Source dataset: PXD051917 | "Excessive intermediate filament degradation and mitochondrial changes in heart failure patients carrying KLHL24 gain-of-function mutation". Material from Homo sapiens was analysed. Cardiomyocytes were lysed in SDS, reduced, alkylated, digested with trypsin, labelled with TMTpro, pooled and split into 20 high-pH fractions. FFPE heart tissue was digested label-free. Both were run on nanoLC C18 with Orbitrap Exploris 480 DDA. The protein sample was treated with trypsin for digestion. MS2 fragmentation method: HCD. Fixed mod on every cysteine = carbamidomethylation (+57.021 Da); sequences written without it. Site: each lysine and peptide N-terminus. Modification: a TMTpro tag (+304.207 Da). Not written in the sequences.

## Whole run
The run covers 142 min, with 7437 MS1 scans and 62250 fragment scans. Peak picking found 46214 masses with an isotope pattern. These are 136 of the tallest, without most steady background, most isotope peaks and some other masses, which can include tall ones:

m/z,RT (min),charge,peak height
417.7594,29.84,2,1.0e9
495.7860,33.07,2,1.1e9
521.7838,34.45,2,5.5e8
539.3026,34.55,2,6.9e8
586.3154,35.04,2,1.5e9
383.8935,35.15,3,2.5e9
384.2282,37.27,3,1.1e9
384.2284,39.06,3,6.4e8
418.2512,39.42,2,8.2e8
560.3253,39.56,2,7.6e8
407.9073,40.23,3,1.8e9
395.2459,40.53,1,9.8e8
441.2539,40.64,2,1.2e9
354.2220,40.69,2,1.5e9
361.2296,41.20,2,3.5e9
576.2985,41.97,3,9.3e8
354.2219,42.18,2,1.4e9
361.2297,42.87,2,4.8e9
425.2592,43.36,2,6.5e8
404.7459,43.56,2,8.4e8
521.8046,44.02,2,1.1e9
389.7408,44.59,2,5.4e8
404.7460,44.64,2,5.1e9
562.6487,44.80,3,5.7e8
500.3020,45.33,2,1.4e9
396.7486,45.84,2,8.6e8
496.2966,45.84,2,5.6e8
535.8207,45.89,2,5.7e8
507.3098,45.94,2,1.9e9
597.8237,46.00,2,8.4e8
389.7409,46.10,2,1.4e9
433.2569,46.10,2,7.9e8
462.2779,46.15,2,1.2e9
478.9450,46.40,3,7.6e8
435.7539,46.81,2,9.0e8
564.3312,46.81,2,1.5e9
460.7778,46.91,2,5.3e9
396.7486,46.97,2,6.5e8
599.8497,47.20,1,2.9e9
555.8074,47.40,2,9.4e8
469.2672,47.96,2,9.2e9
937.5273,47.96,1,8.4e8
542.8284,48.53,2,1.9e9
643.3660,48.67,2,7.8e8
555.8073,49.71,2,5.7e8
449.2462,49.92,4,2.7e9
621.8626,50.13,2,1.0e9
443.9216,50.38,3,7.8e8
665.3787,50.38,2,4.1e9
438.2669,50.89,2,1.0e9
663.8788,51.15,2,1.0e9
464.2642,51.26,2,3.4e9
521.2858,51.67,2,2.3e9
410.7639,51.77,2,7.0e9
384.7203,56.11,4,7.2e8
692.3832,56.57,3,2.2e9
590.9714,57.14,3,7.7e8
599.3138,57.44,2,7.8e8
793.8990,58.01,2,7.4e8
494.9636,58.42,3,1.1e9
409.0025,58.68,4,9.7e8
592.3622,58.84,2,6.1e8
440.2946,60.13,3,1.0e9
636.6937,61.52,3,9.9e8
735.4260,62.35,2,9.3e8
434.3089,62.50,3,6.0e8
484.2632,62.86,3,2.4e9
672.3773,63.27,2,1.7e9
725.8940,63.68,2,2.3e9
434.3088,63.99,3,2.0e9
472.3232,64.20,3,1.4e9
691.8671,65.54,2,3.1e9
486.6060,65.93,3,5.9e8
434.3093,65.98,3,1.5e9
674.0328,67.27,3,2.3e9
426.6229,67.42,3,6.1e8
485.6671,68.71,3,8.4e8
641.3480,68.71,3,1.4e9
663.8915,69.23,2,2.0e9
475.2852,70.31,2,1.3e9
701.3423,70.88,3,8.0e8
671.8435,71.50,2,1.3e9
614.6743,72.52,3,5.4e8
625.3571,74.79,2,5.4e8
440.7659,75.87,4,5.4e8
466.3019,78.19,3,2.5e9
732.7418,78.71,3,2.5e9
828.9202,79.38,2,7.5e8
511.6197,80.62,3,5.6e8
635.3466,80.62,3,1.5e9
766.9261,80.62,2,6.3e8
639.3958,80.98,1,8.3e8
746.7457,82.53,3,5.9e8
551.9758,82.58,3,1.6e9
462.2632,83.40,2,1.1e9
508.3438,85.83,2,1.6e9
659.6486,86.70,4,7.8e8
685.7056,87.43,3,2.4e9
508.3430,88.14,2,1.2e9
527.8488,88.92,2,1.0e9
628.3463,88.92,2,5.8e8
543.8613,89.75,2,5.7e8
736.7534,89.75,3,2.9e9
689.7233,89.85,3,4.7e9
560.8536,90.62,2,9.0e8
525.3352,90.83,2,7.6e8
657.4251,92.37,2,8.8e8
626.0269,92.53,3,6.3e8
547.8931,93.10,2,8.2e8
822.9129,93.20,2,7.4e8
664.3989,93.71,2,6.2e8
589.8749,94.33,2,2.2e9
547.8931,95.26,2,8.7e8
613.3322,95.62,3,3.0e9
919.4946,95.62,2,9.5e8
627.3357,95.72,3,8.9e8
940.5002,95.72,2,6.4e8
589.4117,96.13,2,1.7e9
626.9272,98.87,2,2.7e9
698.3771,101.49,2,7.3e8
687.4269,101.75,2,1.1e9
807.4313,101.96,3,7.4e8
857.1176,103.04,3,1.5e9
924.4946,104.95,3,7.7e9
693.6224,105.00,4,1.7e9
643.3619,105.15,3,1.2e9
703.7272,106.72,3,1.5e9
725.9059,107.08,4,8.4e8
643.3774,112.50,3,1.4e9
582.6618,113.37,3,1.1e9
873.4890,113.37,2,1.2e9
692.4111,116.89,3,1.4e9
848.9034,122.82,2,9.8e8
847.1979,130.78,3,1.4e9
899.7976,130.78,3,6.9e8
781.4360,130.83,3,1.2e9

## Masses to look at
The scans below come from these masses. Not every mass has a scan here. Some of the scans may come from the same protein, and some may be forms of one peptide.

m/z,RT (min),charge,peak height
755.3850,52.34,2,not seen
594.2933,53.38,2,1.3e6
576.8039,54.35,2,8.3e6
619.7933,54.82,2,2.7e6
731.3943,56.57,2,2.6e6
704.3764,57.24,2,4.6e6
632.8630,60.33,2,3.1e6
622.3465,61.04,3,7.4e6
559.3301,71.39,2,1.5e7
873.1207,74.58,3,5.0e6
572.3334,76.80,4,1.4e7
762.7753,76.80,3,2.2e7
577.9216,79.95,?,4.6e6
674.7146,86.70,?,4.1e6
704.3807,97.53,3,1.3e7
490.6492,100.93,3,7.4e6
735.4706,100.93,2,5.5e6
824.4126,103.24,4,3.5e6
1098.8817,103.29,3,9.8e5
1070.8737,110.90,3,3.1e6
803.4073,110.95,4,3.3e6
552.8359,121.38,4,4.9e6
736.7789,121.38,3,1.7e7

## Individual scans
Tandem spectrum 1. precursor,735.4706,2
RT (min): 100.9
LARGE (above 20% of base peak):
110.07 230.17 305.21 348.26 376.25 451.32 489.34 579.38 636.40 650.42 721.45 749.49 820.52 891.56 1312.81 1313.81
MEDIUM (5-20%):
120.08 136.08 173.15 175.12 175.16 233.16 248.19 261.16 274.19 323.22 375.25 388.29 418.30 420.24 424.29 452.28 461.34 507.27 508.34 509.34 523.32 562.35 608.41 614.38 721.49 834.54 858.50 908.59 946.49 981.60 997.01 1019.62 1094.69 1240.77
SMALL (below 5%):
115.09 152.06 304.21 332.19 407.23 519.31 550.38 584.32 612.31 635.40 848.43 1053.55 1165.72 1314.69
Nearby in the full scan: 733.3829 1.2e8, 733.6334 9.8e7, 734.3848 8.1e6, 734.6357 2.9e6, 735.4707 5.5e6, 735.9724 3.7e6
Explained peaks:
- 376.25: b1
- 636.40: b3
- 489.34: b2
- 749.49: b4
- 451.32: y1
- 305.21: cleaved tag
- 820.52: b5
- 650.42: y3
- 721.45: y4
- 348.26: a1
- 579.38: y2
- 891.56: b6
- 608.41: a3
- 981.60: y6
- 834.54: y5
- 461.34: a2
- 120.08: imm. F
- 562.35: y2-NH3
- 721.49: a4
- 1019.62: b7
- 261.16: int. IF
- 1094.69: y7
- 233.16: int. IF-CO
- 332.19: int. FLA
Call: AIFLAAQK, very strong

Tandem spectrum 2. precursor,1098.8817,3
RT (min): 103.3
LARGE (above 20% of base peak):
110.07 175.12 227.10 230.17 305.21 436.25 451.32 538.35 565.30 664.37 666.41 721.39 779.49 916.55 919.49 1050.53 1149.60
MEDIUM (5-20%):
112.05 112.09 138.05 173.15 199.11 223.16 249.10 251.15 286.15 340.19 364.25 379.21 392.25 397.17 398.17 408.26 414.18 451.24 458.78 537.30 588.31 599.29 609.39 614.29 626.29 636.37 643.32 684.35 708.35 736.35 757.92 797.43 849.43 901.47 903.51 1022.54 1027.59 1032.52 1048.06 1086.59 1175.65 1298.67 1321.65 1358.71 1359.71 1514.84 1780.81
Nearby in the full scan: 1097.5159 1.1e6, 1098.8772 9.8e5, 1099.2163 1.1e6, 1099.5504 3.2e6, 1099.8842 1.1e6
Explained peaks:
- 666.41: y4
- 565.30: b2
- 779.49: y5
- 664.37: b3
- 110.07: imm. H
- 436.25: b1
- 538.35: y2
- 721.39: b4
- 916.55: y6
- 1050.53: b7
- 1149.60: b8
- 227.10: int. PE
- 305.21: cleaved tag
- 451.32: y1
- 919.49: b6
- 757.92: y11^2
- 340.19: int. PEL
- 609.39: y3
- 1514.84: y11
- 458.78: y6^2
- 537.30: a2
- 251.15: int. HL
- 636.37: a3
- 1175.65: y8
- 736.35: int. PELMQH
- 408.26: a1
- 1780.81: b14
- 1321.65: b10
- 223.16: int. HL-CO
- 599.29: int. PELMQ
- 1027.59: y7-NH3
- 901.47: b6-H2O
- 397.17: int. MQH
- 199.11: int. PT
- 1022.54: a7
- 1032.52: b7-H2O
- 379.21: int. QHL
Call: MEVGPTMVGDEQSDPELMQHLGASK, very strong

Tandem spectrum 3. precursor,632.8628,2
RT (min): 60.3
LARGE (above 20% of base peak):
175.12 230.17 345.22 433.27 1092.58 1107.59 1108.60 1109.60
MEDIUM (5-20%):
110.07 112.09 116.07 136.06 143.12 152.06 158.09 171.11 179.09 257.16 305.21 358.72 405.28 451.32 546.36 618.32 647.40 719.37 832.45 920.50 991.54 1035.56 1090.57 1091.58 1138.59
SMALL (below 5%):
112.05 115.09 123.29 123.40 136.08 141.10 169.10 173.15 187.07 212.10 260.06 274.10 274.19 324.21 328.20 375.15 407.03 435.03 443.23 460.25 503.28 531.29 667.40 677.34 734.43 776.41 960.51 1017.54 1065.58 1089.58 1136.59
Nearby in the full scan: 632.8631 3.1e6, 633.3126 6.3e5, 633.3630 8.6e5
Explained peaks:
- 345.22: y3
- 175.12: y1
- 433.27: b1
- 920.50: b6
- 546.36: b2
- 158.09: y1-NH3
- 305.21: cleaved tag
- 719.37: y7
- 647.40: b3
- 832.45: y8
- 991.54: b7
- 112.09: imm. R-NH3
- 257.16: y2-NH3
- 618.32: y6
- 405.28: a1
- 328.20: y3-NH3
- 734.43: b4
- 274.10: int. SAD
- 443.23: y4-NH3
- 274.19: y2
- 460.25: y4
- 531.29: y5
- 375.15: int. TSAD
Call: QITSADAVR, very strong

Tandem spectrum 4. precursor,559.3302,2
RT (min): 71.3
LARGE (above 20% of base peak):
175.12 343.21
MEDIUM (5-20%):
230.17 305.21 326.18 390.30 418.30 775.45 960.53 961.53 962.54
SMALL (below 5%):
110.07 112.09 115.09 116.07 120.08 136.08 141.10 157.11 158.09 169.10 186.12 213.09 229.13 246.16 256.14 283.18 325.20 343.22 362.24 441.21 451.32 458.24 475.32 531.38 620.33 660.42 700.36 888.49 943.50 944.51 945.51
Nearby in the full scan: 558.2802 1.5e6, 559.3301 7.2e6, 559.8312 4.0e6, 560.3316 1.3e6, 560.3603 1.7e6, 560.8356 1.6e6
Explained peaks:
- 343.21: y3
- 175.12: y1
- 775.45: b4
- 418.30: b1
- 326.18: y3-NH3
- 390.30: a1
- 305.21: cleaved tag
- 325.20: y3-H2O
- 169.10: int. PA
- 531.38: b2
- 158.09: y1-NH3
- 660.42: b3
- 229.13: y2-NH3
- 458.24: y4
- 141.10: int. PA-CO
- 112.09: imm. R-NH3
- 441.21: y4-NH3
- 700.36: y6
- 246.16: y2
- 213.09: int. DP
- 157.11: y1-H2O
Call: IIEDPAR, very strong

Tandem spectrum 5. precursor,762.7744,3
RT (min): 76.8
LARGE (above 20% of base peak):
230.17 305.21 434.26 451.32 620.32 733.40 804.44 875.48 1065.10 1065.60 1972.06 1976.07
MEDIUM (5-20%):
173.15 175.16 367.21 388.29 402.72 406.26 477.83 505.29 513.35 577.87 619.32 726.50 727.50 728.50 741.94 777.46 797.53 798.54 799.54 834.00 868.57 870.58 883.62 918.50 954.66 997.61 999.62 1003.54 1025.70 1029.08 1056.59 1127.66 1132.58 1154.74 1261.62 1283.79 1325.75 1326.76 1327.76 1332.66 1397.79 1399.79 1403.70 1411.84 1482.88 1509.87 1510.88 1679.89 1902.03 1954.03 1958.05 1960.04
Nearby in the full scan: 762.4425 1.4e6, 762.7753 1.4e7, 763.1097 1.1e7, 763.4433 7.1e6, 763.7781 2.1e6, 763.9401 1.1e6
Explained peaks:
- 620.32: b3
- 804.44: b5
- 733.40: b4
- 451.32: y1
- 434.26: b1
- 875.48: b6
- 305.21: cleaved tag
- 954.66: y3
- 1261.62: b9
- 1003.54: b7
- 505.29: b2
- 1132.58: b8
- 1025.70: y4
- 883.62: y2
- 1283.79: y6
- 1332.66: b10
- 513.35: y4^2
- 1154.74: y5
- 406.26: a1
- 1403.70: b11
- 834.00: y10^2
- 918.50: b12^2
- 477.83: y3^2
- 741.94: y8^2
- 1482.88: y8
- 577.87: y5^2
- 777.46: y9^2
- 1411.84: y7
Call: EADLAAQEEAAKK, very strong

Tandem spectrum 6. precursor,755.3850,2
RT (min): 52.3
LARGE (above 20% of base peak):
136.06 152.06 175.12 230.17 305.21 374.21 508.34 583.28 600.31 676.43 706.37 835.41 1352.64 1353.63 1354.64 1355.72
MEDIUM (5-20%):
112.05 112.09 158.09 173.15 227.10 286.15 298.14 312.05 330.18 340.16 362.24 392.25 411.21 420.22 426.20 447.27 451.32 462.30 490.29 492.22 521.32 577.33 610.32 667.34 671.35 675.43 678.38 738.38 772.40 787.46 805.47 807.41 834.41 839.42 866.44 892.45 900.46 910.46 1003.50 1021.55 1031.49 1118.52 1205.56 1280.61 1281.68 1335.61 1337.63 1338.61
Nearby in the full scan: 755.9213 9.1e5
Explained peaks:
- 175.12: y1
- 374.21: y3
- 305.21: cleaved tag
- 600.31: y5
- 583.28: y5-NH3
- 392.25: b1
- 839.42: b6
- 1118.52: y11
- 738.38: b5
- 900.46: y9
- 910.46: b7
- 298.14: int. APE
- 671.35: y6
- 667.34: b4
- 1031.49: y10
- 286.15: y2-NH3
- 158.09: y1-NH3
- 772.40: y7
- 112.09: imm. R-NH3
- 426.20: int. PEAQ
- 610.32: b3
- 892.45: b7-H2O
Call: SSMGATAPEAQR, very strong
Probably co-isolated: GQSEEPAGK [z=2] - y1 451.32, b2 490.29, y2 508.34, b3 577.33, y4 676.43, b4 706.37, y5 805.47, b5 835.41, b7 1003.50, y7 1021.55

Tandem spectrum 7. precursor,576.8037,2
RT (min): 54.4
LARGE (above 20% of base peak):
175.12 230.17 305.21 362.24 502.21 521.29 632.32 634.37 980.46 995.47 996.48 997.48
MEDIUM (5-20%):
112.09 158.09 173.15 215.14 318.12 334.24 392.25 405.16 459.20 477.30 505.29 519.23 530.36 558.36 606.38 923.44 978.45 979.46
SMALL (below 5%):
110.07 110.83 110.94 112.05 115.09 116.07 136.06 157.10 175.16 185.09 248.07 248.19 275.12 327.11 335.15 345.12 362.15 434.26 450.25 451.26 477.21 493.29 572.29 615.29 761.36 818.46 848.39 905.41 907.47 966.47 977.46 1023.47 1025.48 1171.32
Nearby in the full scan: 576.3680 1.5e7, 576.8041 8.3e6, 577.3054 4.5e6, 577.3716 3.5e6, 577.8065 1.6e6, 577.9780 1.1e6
Explained peaks:
- 502.21: y4-NH3
- 305.21: cleaved tag
- 175.12: y1
- 632.32: y5
- 521.29: b2
- 634.37: b3
- 519.23: y4
- 318.12: y2-NH3
- 158.09: y1-NH3
- 405.16: y3-NH3
- 392.25: b1
- 112.09: imm. R-NH3
- 606.38: a3
- 345.12: int. PSC
- 327.11: int. PSC-H2O
- 818.46: b5
- 615.29: y5-NH3
- 761.36: y6
- 335.15: y2
- 493.29: a2
Call: SELPSCR, very strong

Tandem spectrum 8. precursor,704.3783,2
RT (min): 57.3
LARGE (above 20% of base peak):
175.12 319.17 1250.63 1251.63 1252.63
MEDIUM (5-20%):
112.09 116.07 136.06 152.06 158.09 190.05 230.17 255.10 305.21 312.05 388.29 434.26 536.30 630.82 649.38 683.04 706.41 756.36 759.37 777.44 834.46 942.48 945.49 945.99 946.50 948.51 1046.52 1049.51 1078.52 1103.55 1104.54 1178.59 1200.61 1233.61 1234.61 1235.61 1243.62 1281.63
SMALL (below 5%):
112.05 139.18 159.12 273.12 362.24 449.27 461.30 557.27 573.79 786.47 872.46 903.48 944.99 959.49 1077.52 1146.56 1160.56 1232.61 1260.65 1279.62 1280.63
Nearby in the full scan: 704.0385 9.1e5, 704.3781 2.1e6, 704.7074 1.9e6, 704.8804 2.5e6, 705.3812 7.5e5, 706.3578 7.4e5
Explained peaks:
- 175.12: y1
- 305.21: cleaved tag
- 158.09: y1-NH3
- 948.51: b8
- 706.41: b5
- 112.09: imm. R-NH3
- 536.30: b3
- 759.37: y8
- 834.46: b7
- 1046.52: y11
- 777.44: b6
- 649.38: b4
- 557.27: y5-NH3
- 872.46: y9
- 362.24: b1
- 959.49: y10
- 273.12: y2-NH3
- 449.27: b2
Call: GSSLGAGNVADR, very strong

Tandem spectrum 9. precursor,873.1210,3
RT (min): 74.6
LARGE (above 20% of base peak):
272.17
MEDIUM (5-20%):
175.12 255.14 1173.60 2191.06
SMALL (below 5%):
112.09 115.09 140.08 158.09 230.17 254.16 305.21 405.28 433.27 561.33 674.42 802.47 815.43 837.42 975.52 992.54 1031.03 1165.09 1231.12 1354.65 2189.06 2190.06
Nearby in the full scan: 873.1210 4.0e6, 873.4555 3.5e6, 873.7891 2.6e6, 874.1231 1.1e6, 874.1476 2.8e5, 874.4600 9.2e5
Explained peaks:
- 272.17: y2
- 175.12: y1
- 255.14: y2-NH3
- 1173.60: b21^2
- 433.27: b1
- 254.16: y2-H2O
- 815.43: b13^2
- 975.52: b6-NH3
- 158.09: y1-NH3
- 112.09: imm. R-NH3
- 561.33: b2
- 992.54: b6
- 305.21: cleaved tag
- 1031.03: b18^2
- 405.28: a1
- 1165.09: b21-NH3^2
Call: QQTSSRPPASVGELSSSGLGDPR, strong

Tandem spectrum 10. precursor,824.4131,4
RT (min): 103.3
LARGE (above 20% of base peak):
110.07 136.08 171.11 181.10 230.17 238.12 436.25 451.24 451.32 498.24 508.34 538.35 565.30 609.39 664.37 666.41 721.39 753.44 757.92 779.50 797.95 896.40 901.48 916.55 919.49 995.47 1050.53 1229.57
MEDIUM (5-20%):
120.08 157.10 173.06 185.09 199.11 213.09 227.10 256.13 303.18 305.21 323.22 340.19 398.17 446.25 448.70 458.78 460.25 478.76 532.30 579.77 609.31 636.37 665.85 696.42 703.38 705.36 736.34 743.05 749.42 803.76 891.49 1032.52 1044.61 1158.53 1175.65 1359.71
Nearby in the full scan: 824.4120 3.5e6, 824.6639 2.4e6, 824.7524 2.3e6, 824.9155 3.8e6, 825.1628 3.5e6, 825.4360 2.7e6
Same neutral mass as scan 2, at another charge and at about the same time. Shared peaks include scan 2's y2, y3, y4, y5, y6, y6^2, y8 and y11^2.
Explained peaks:
- 721.39: b4
- 666.41: y4
- 664.37: b3
- 565.30: b2
- 919.49: b6
- 757.92: y11^2
- 901.48: b6-H2O
- 779.50: y5
- 238.12: int. GPT-H2O
- 916.55: y6
- 451.32: y1
- 609.39: y3
- 110.07: imm. H
- 538.35: y2
- 181.10: int. PT-H2O
- 1050.53: b7
- 436.25: b1
- 171.11: int. LG
- 227.10: int. PE
- 340.19: int. PEL
- 199.11: int. PT
- 305.21: cleaved tag
- 703.38: b4-H2O
- 1032.52: b7-H2O
- 736.34: int. PELMQH
- 157.10: int. VG
- 213.09: int. DP
- 458.78: y6^2
- 636.37: a3
- 256.13: int. GPT
- 1175.65: y8
- 185.09: int. DP-CO
- 173.06: int. GD
- 1044.61: y7
- 891.49: a6
Call: MEVGPTMVGDEQSDPELMQHLGASK, very strong

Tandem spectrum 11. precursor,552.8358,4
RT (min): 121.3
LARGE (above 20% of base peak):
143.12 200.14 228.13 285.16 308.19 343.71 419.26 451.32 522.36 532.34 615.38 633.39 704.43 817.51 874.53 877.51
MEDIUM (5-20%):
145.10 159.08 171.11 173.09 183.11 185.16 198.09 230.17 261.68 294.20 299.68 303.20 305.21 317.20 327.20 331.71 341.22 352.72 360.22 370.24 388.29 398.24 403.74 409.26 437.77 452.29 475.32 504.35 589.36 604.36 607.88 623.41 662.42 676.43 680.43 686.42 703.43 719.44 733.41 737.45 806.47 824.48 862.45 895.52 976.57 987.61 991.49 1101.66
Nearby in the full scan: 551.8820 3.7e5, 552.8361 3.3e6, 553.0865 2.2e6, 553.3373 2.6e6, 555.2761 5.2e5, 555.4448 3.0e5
Explained peaks:
- 451.32: y1
- 704.43: b4
- 419.26: b1
- 522.36: y2
- 874.53: b6
- 633.39: b3
- 615.38: b3-H2O
- 532.34: b2
- 228.13: int. LN
- 285.16: int. GLN
- 200.14: int. LN-CO
- 817.51: b5
- 143.12: int. LG-CO
- 877.51: y7-H2O
- 171.11: int. LG
- 398.24: int. LGLN
- 686.42: b4-H2O
- 895.52: y7
- 737.45: y5
- 806.47: y6-H2O
- 305.21: cleaved tag
- 504.35: a2
- 824.48: y6
- 327.20: int. NLV
- 719.44: y5-H2O
- 331.71: y4-H2O^2
- 680.43: y4
- 403.74: y6-H2O^2
- 623.41: y3
- 145.10: int. TA-CO
- 1101.66: b8
- 676.43: a4
- 341.22: int. LNL
- 662.42: y4-H2O
- 173.09: int. TA
- 987.61: b7
- 360.22: y5-H2O^2
- 159.08: int. AS
- 261.68: y2^2
- 976.57: y8-H2O
- 303.20: y3-H2O^2
Call: NLTALGLNLVASGGTAK, very strong

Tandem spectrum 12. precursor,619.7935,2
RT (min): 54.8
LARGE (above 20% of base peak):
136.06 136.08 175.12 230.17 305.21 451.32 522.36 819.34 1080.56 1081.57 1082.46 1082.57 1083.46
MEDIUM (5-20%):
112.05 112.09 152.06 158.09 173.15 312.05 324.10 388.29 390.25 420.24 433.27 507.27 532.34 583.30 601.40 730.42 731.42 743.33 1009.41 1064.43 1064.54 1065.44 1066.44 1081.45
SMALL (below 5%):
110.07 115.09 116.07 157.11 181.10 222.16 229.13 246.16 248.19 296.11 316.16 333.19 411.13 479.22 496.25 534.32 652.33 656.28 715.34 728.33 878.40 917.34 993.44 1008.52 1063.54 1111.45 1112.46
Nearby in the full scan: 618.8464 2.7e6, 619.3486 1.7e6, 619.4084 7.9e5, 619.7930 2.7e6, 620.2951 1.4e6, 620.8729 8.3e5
Explained peaks:
- 819.34: y6
- 175.12: y1
- 136.08: imm. Y
- 305.21: cleaved tag
- 743.33: b3
- 158.09: y1-NH3
- 420.24: b1
- 112.09: imm. R-NH3
- 583.30: b2
- 229.13: y2-NH3
- 333.19: y3
- 246.16: y2
- 496.25: y4
- 715.34: a3
- 656.28: y5
- 411.13: int. CYS
- 316.16: y3-NH3
- 479.22: y4-NH3
- 157.11: y1-H2O
Call: DYCYSAR, very strong

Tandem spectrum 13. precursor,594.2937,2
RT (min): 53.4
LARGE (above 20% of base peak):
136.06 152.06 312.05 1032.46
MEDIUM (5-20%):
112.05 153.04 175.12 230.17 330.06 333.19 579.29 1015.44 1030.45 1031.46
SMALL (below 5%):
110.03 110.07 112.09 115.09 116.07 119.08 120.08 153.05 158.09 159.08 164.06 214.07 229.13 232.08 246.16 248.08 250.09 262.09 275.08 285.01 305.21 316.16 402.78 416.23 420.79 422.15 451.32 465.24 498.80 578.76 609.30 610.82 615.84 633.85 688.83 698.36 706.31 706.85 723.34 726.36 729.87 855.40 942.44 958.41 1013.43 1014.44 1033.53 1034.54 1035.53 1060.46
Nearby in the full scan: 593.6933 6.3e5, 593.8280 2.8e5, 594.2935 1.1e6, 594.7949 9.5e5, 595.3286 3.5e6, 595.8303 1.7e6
Explained peaks:
- 175.12: y1
- 333.19: y3
- 579.29: b2
- 120.08: imm. F
- 158.09: y1-NH3
- 112.09: imm. R-NH3
- 305.21: cleaved tag
- 726.36: b3
- 246.16: y2
- 465.24: b1
- 723.34: y6
- 855.40: b4
- 316.16: y3-NH3
- 609.30: y5
- 706.31: y6-NH3
- 229.13: y2-NH3
- 698.36: a3
Call: CNFESAR, strong

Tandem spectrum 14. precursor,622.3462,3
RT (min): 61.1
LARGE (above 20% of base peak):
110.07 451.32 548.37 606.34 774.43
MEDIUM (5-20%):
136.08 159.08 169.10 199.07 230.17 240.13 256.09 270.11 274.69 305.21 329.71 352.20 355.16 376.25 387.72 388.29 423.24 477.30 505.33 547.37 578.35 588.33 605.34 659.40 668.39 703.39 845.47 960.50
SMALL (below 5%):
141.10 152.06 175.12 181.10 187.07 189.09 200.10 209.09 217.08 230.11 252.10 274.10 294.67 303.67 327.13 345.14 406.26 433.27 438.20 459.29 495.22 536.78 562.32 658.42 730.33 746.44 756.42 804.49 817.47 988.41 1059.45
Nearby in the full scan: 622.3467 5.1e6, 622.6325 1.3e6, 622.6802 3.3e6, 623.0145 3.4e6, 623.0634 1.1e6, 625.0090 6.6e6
Explained peaks:
- 606.34: b3
- 548.37: y2
- 774.43: b5
- 451.32: y1
- 355.16: int. PAAD
- 274.69: y2^2
- 376.25: b1
- 477.30: b2
- 845.47: b6
- 305.21: cleaved tag
- 659.40: y3-NH3
- 960.50: b7
- 169.10: int. PA
- 256.09: int. DTG-H2O
- 578.35: a3
- 199.07: int. DT-H2O
- 159.08: int. TG
- 240.13: int. PAA
- 588.33: b3-H2O
- 703.39: b4
- 746.44: a5
- 141.10: int. PA-CO
- 230.11: int. TGA
- 217.08: int. DT
- 756.42: b5-H2O
- 459.29: b2-H2O
- 200.10: int. AQ
- 658.42: y3-H2O
- 274.10: int. DTG
- 345.14: int. ADTG
- 187.07: int. AD
- 804.49: y5
- 189.09: int. DT-CO
- 817.47: a6
Call: ATEPAADTGAQPK, very strong

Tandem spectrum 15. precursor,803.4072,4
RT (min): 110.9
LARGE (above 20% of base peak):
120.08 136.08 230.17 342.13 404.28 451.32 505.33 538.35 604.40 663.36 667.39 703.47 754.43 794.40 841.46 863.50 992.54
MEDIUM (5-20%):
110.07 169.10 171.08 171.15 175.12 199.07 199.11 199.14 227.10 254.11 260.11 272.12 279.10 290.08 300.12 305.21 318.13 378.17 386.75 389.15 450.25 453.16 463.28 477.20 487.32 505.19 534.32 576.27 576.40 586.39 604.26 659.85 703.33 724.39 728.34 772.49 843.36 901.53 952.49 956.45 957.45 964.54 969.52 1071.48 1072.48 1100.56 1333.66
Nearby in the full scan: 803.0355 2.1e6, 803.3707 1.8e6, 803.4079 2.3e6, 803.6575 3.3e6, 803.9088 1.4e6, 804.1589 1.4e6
Explained peaks:
- 136.08: imm. Y
- 604.40: b3
- 342.13: int. PED
- 703.47: b4
- 992.54: b6
- 538.35: y2
- 451.32: y1
- 841.46: y5
- 505.33: b2
- 754.43: y4
- 404.28: b1
- 863.50: b5
- 667.39: y3
- 505.19: int. PEDY
- 604.26: int. PEDYV
- 227.10: int. EP
- 290.08: int. CE
- 703.33: int. PEDYVV
- 260.11: int. VC
- 586.39: b3-H2O
- 305.21: cleaved tag
- 300.12: int. STE-H2O
- 1333.66: b9
- 199.11: int. EP-CO
- 199.14: int. VV
- 969.52: y6
- 487.32: b2-H2O
- 576.40: a3
- 318.13: int. STE
- 378.17: int. DYV
- 279.10: int. DY
- 389.15: int. VCE
- 952.49: y6-NH3
- 1100.56: y7
- 171.15: int. VV-CO
- 964.54: a6
Call: VTVVCEPEDYVVVSTEMQSSESK, very strong
Probably co-isolated: SAAEMYGSSFDLDYDFQR [z=3] - y1 175.12, y3 450.25, b2 463.28, b3 534.32, b4 663.36, y5 728.34, b5 794.40, y6 843.36, y7 956.45, y8 1071.48

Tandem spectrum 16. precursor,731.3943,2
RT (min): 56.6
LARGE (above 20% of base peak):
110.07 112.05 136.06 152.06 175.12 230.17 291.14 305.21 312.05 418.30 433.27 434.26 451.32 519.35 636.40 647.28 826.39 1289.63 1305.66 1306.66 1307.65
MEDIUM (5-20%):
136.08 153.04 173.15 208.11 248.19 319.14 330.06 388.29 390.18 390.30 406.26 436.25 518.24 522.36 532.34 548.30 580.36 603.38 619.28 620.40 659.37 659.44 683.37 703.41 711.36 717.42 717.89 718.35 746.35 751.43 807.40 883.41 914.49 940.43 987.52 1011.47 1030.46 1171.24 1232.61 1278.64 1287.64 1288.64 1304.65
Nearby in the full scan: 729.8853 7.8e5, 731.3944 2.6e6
Explained peaks:
- 305.21: cleaved tag
- 451.32: y1
- 434.26: b1
- 826.39: b4
- 636.40: y3
- 940.43: b5
- 548.30: b2
- 406.26: a1
- 522.36: y2
- 1011.47: b6
- 683.37: a3
- 751.43: y4
- 136.08: imm. Y
- 711.36: b3
- 914.49: y5
Call: ENYDNAK, very strong

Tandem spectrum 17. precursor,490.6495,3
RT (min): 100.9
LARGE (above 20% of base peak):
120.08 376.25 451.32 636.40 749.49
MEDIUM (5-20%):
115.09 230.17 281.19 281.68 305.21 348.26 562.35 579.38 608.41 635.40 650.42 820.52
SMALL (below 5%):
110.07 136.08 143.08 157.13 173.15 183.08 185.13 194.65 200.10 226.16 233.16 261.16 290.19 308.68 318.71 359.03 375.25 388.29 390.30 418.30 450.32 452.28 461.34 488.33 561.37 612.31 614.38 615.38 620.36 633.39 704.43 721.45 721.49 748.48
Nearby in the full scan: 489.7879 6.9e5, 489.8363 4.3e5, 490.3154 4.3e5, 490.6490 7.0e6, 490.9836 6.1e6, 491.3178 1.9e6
Same neutral mass as scan 1, in a different charge state and at about the same time. The peaks in common include scan 1's b1, b3, b4, b5, y1, y2, y3 and y4.
Explained peaks:
- 636.40: b3
- 451.32: y1
- 120.08: imm. F
- 376.25: b1
- 749.49: b4
- 562.35: y2-NH3
- 579.38: y2
- 650.42: y3
- 305.21: cleaved tag
- 608.41: a3
- 281.68: y2-NH3^2
- 348.26: a1
- 820.52: b5
- 115.09: int. AA-CO
- 461.34: a2
- 143.08: int. AA
- 721.45: y4
- 200.10: int. AQ
- 721.49: a4
- 226.16: y1^2
- 185.13: int. LA
- 561.37: y2-H2O
- 157.13: int. LA-CO
- 633.39: y3-NH3
- 233.16: int. IF-CO
- 704.43: y4-NH3
- 290.19: y2^2
- 261.16: int. IF
Call: AIFLAAQK, very strong

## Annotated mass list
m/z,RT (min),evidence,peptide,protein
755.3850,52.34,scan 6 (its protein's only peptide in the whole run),SSMGATAPEAQR,ZFYVE27 (rests on one peptide)
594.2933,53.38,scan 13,CNFESAR,AFG2A
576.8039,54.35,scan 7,SELPSCR,EML2
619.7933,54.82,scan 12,DYCYSAR,TMEM63B
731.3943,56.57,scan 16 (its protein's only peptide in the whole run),ENYDNAK,ATRNL1 (or a close relative) (rests on one peptide)
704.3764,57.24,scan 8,GSSLGAGNVADR,AFG2A
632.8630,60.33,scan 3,QITSADAVR,EML2
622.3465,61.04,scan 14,ATEPAADTGAQPK,ZC3H4
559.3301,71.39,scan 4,IIEDPAR,EML2
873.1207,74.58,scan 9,QQTSSRPPASVGELSSSGLGDPR,ZC3H4
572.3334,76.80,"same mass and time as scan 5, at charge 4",EADLAAQEEAAKK,MRPL11
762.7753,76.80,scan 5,EADLAAQEEAAKK,MRPL11
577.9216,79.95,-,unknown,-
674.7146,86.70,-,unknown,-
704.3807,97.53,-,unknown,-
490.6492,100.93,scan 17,AIFLAAQK,MRPL11
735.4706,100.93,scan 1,AIFLAAQK,MRPL11
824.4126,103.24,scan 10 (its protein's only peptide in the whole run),MEVGPTMVGDEQSDPELMQHLGASK,GCHFR (rests on one peptide)
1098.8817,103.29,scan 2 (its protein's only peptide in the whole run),MEVGPTMVGDEQSDPELMQHLGASK,GCHFR (rests on one peptide)
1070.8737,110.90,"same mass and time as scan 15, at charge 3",VTVVCEPEDYVVVSTEMQSSESK,ATIC
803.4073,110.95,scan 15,VTVVCEPEDYVVVSTEMQSSESK,ATIC
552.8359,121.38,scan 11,NLTALGLNLVASGGTAK,ATIC
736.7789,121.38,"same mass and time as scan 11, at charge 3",NLTALGLNLVASGGTAK,ATIC

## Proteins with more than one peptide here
- Scans 1, 5 and 17: 2 peptides of Large ribosomal subunit protein uL11m (MRPL11, Q9Y3B7). These scans cover residues 172-192 of its 192 residues.
- Scans 3, 4 and 7: 3 peptides of Echinoderm microtubule-associated protein-like 2 (EML2, O95834). These scans cover residues 48-54, 416-422 and 540-548 of its 649 residues.
- Scans 8 and 13: 2 peptides of ATPase family gene 2 protein homolog A (AFG2A, Q8NB90). These scans cover residues 291-297 and 737-748 of its 893 residues.
- Scans 9 and 14: 2 peptides of Zinc finger CCCH domain-containing protein 4 (ZC3H4, Q9UPT8). These scans cover residues 826-848 and 1160-1172 of its 1303 residues.
- Scans 11 and 15: 2 peptides of Bifunctional purine biosynthesis protein ATIC (ATIC, P31939). These scans cover residues 23-39 and 142-164 of its 592 residues.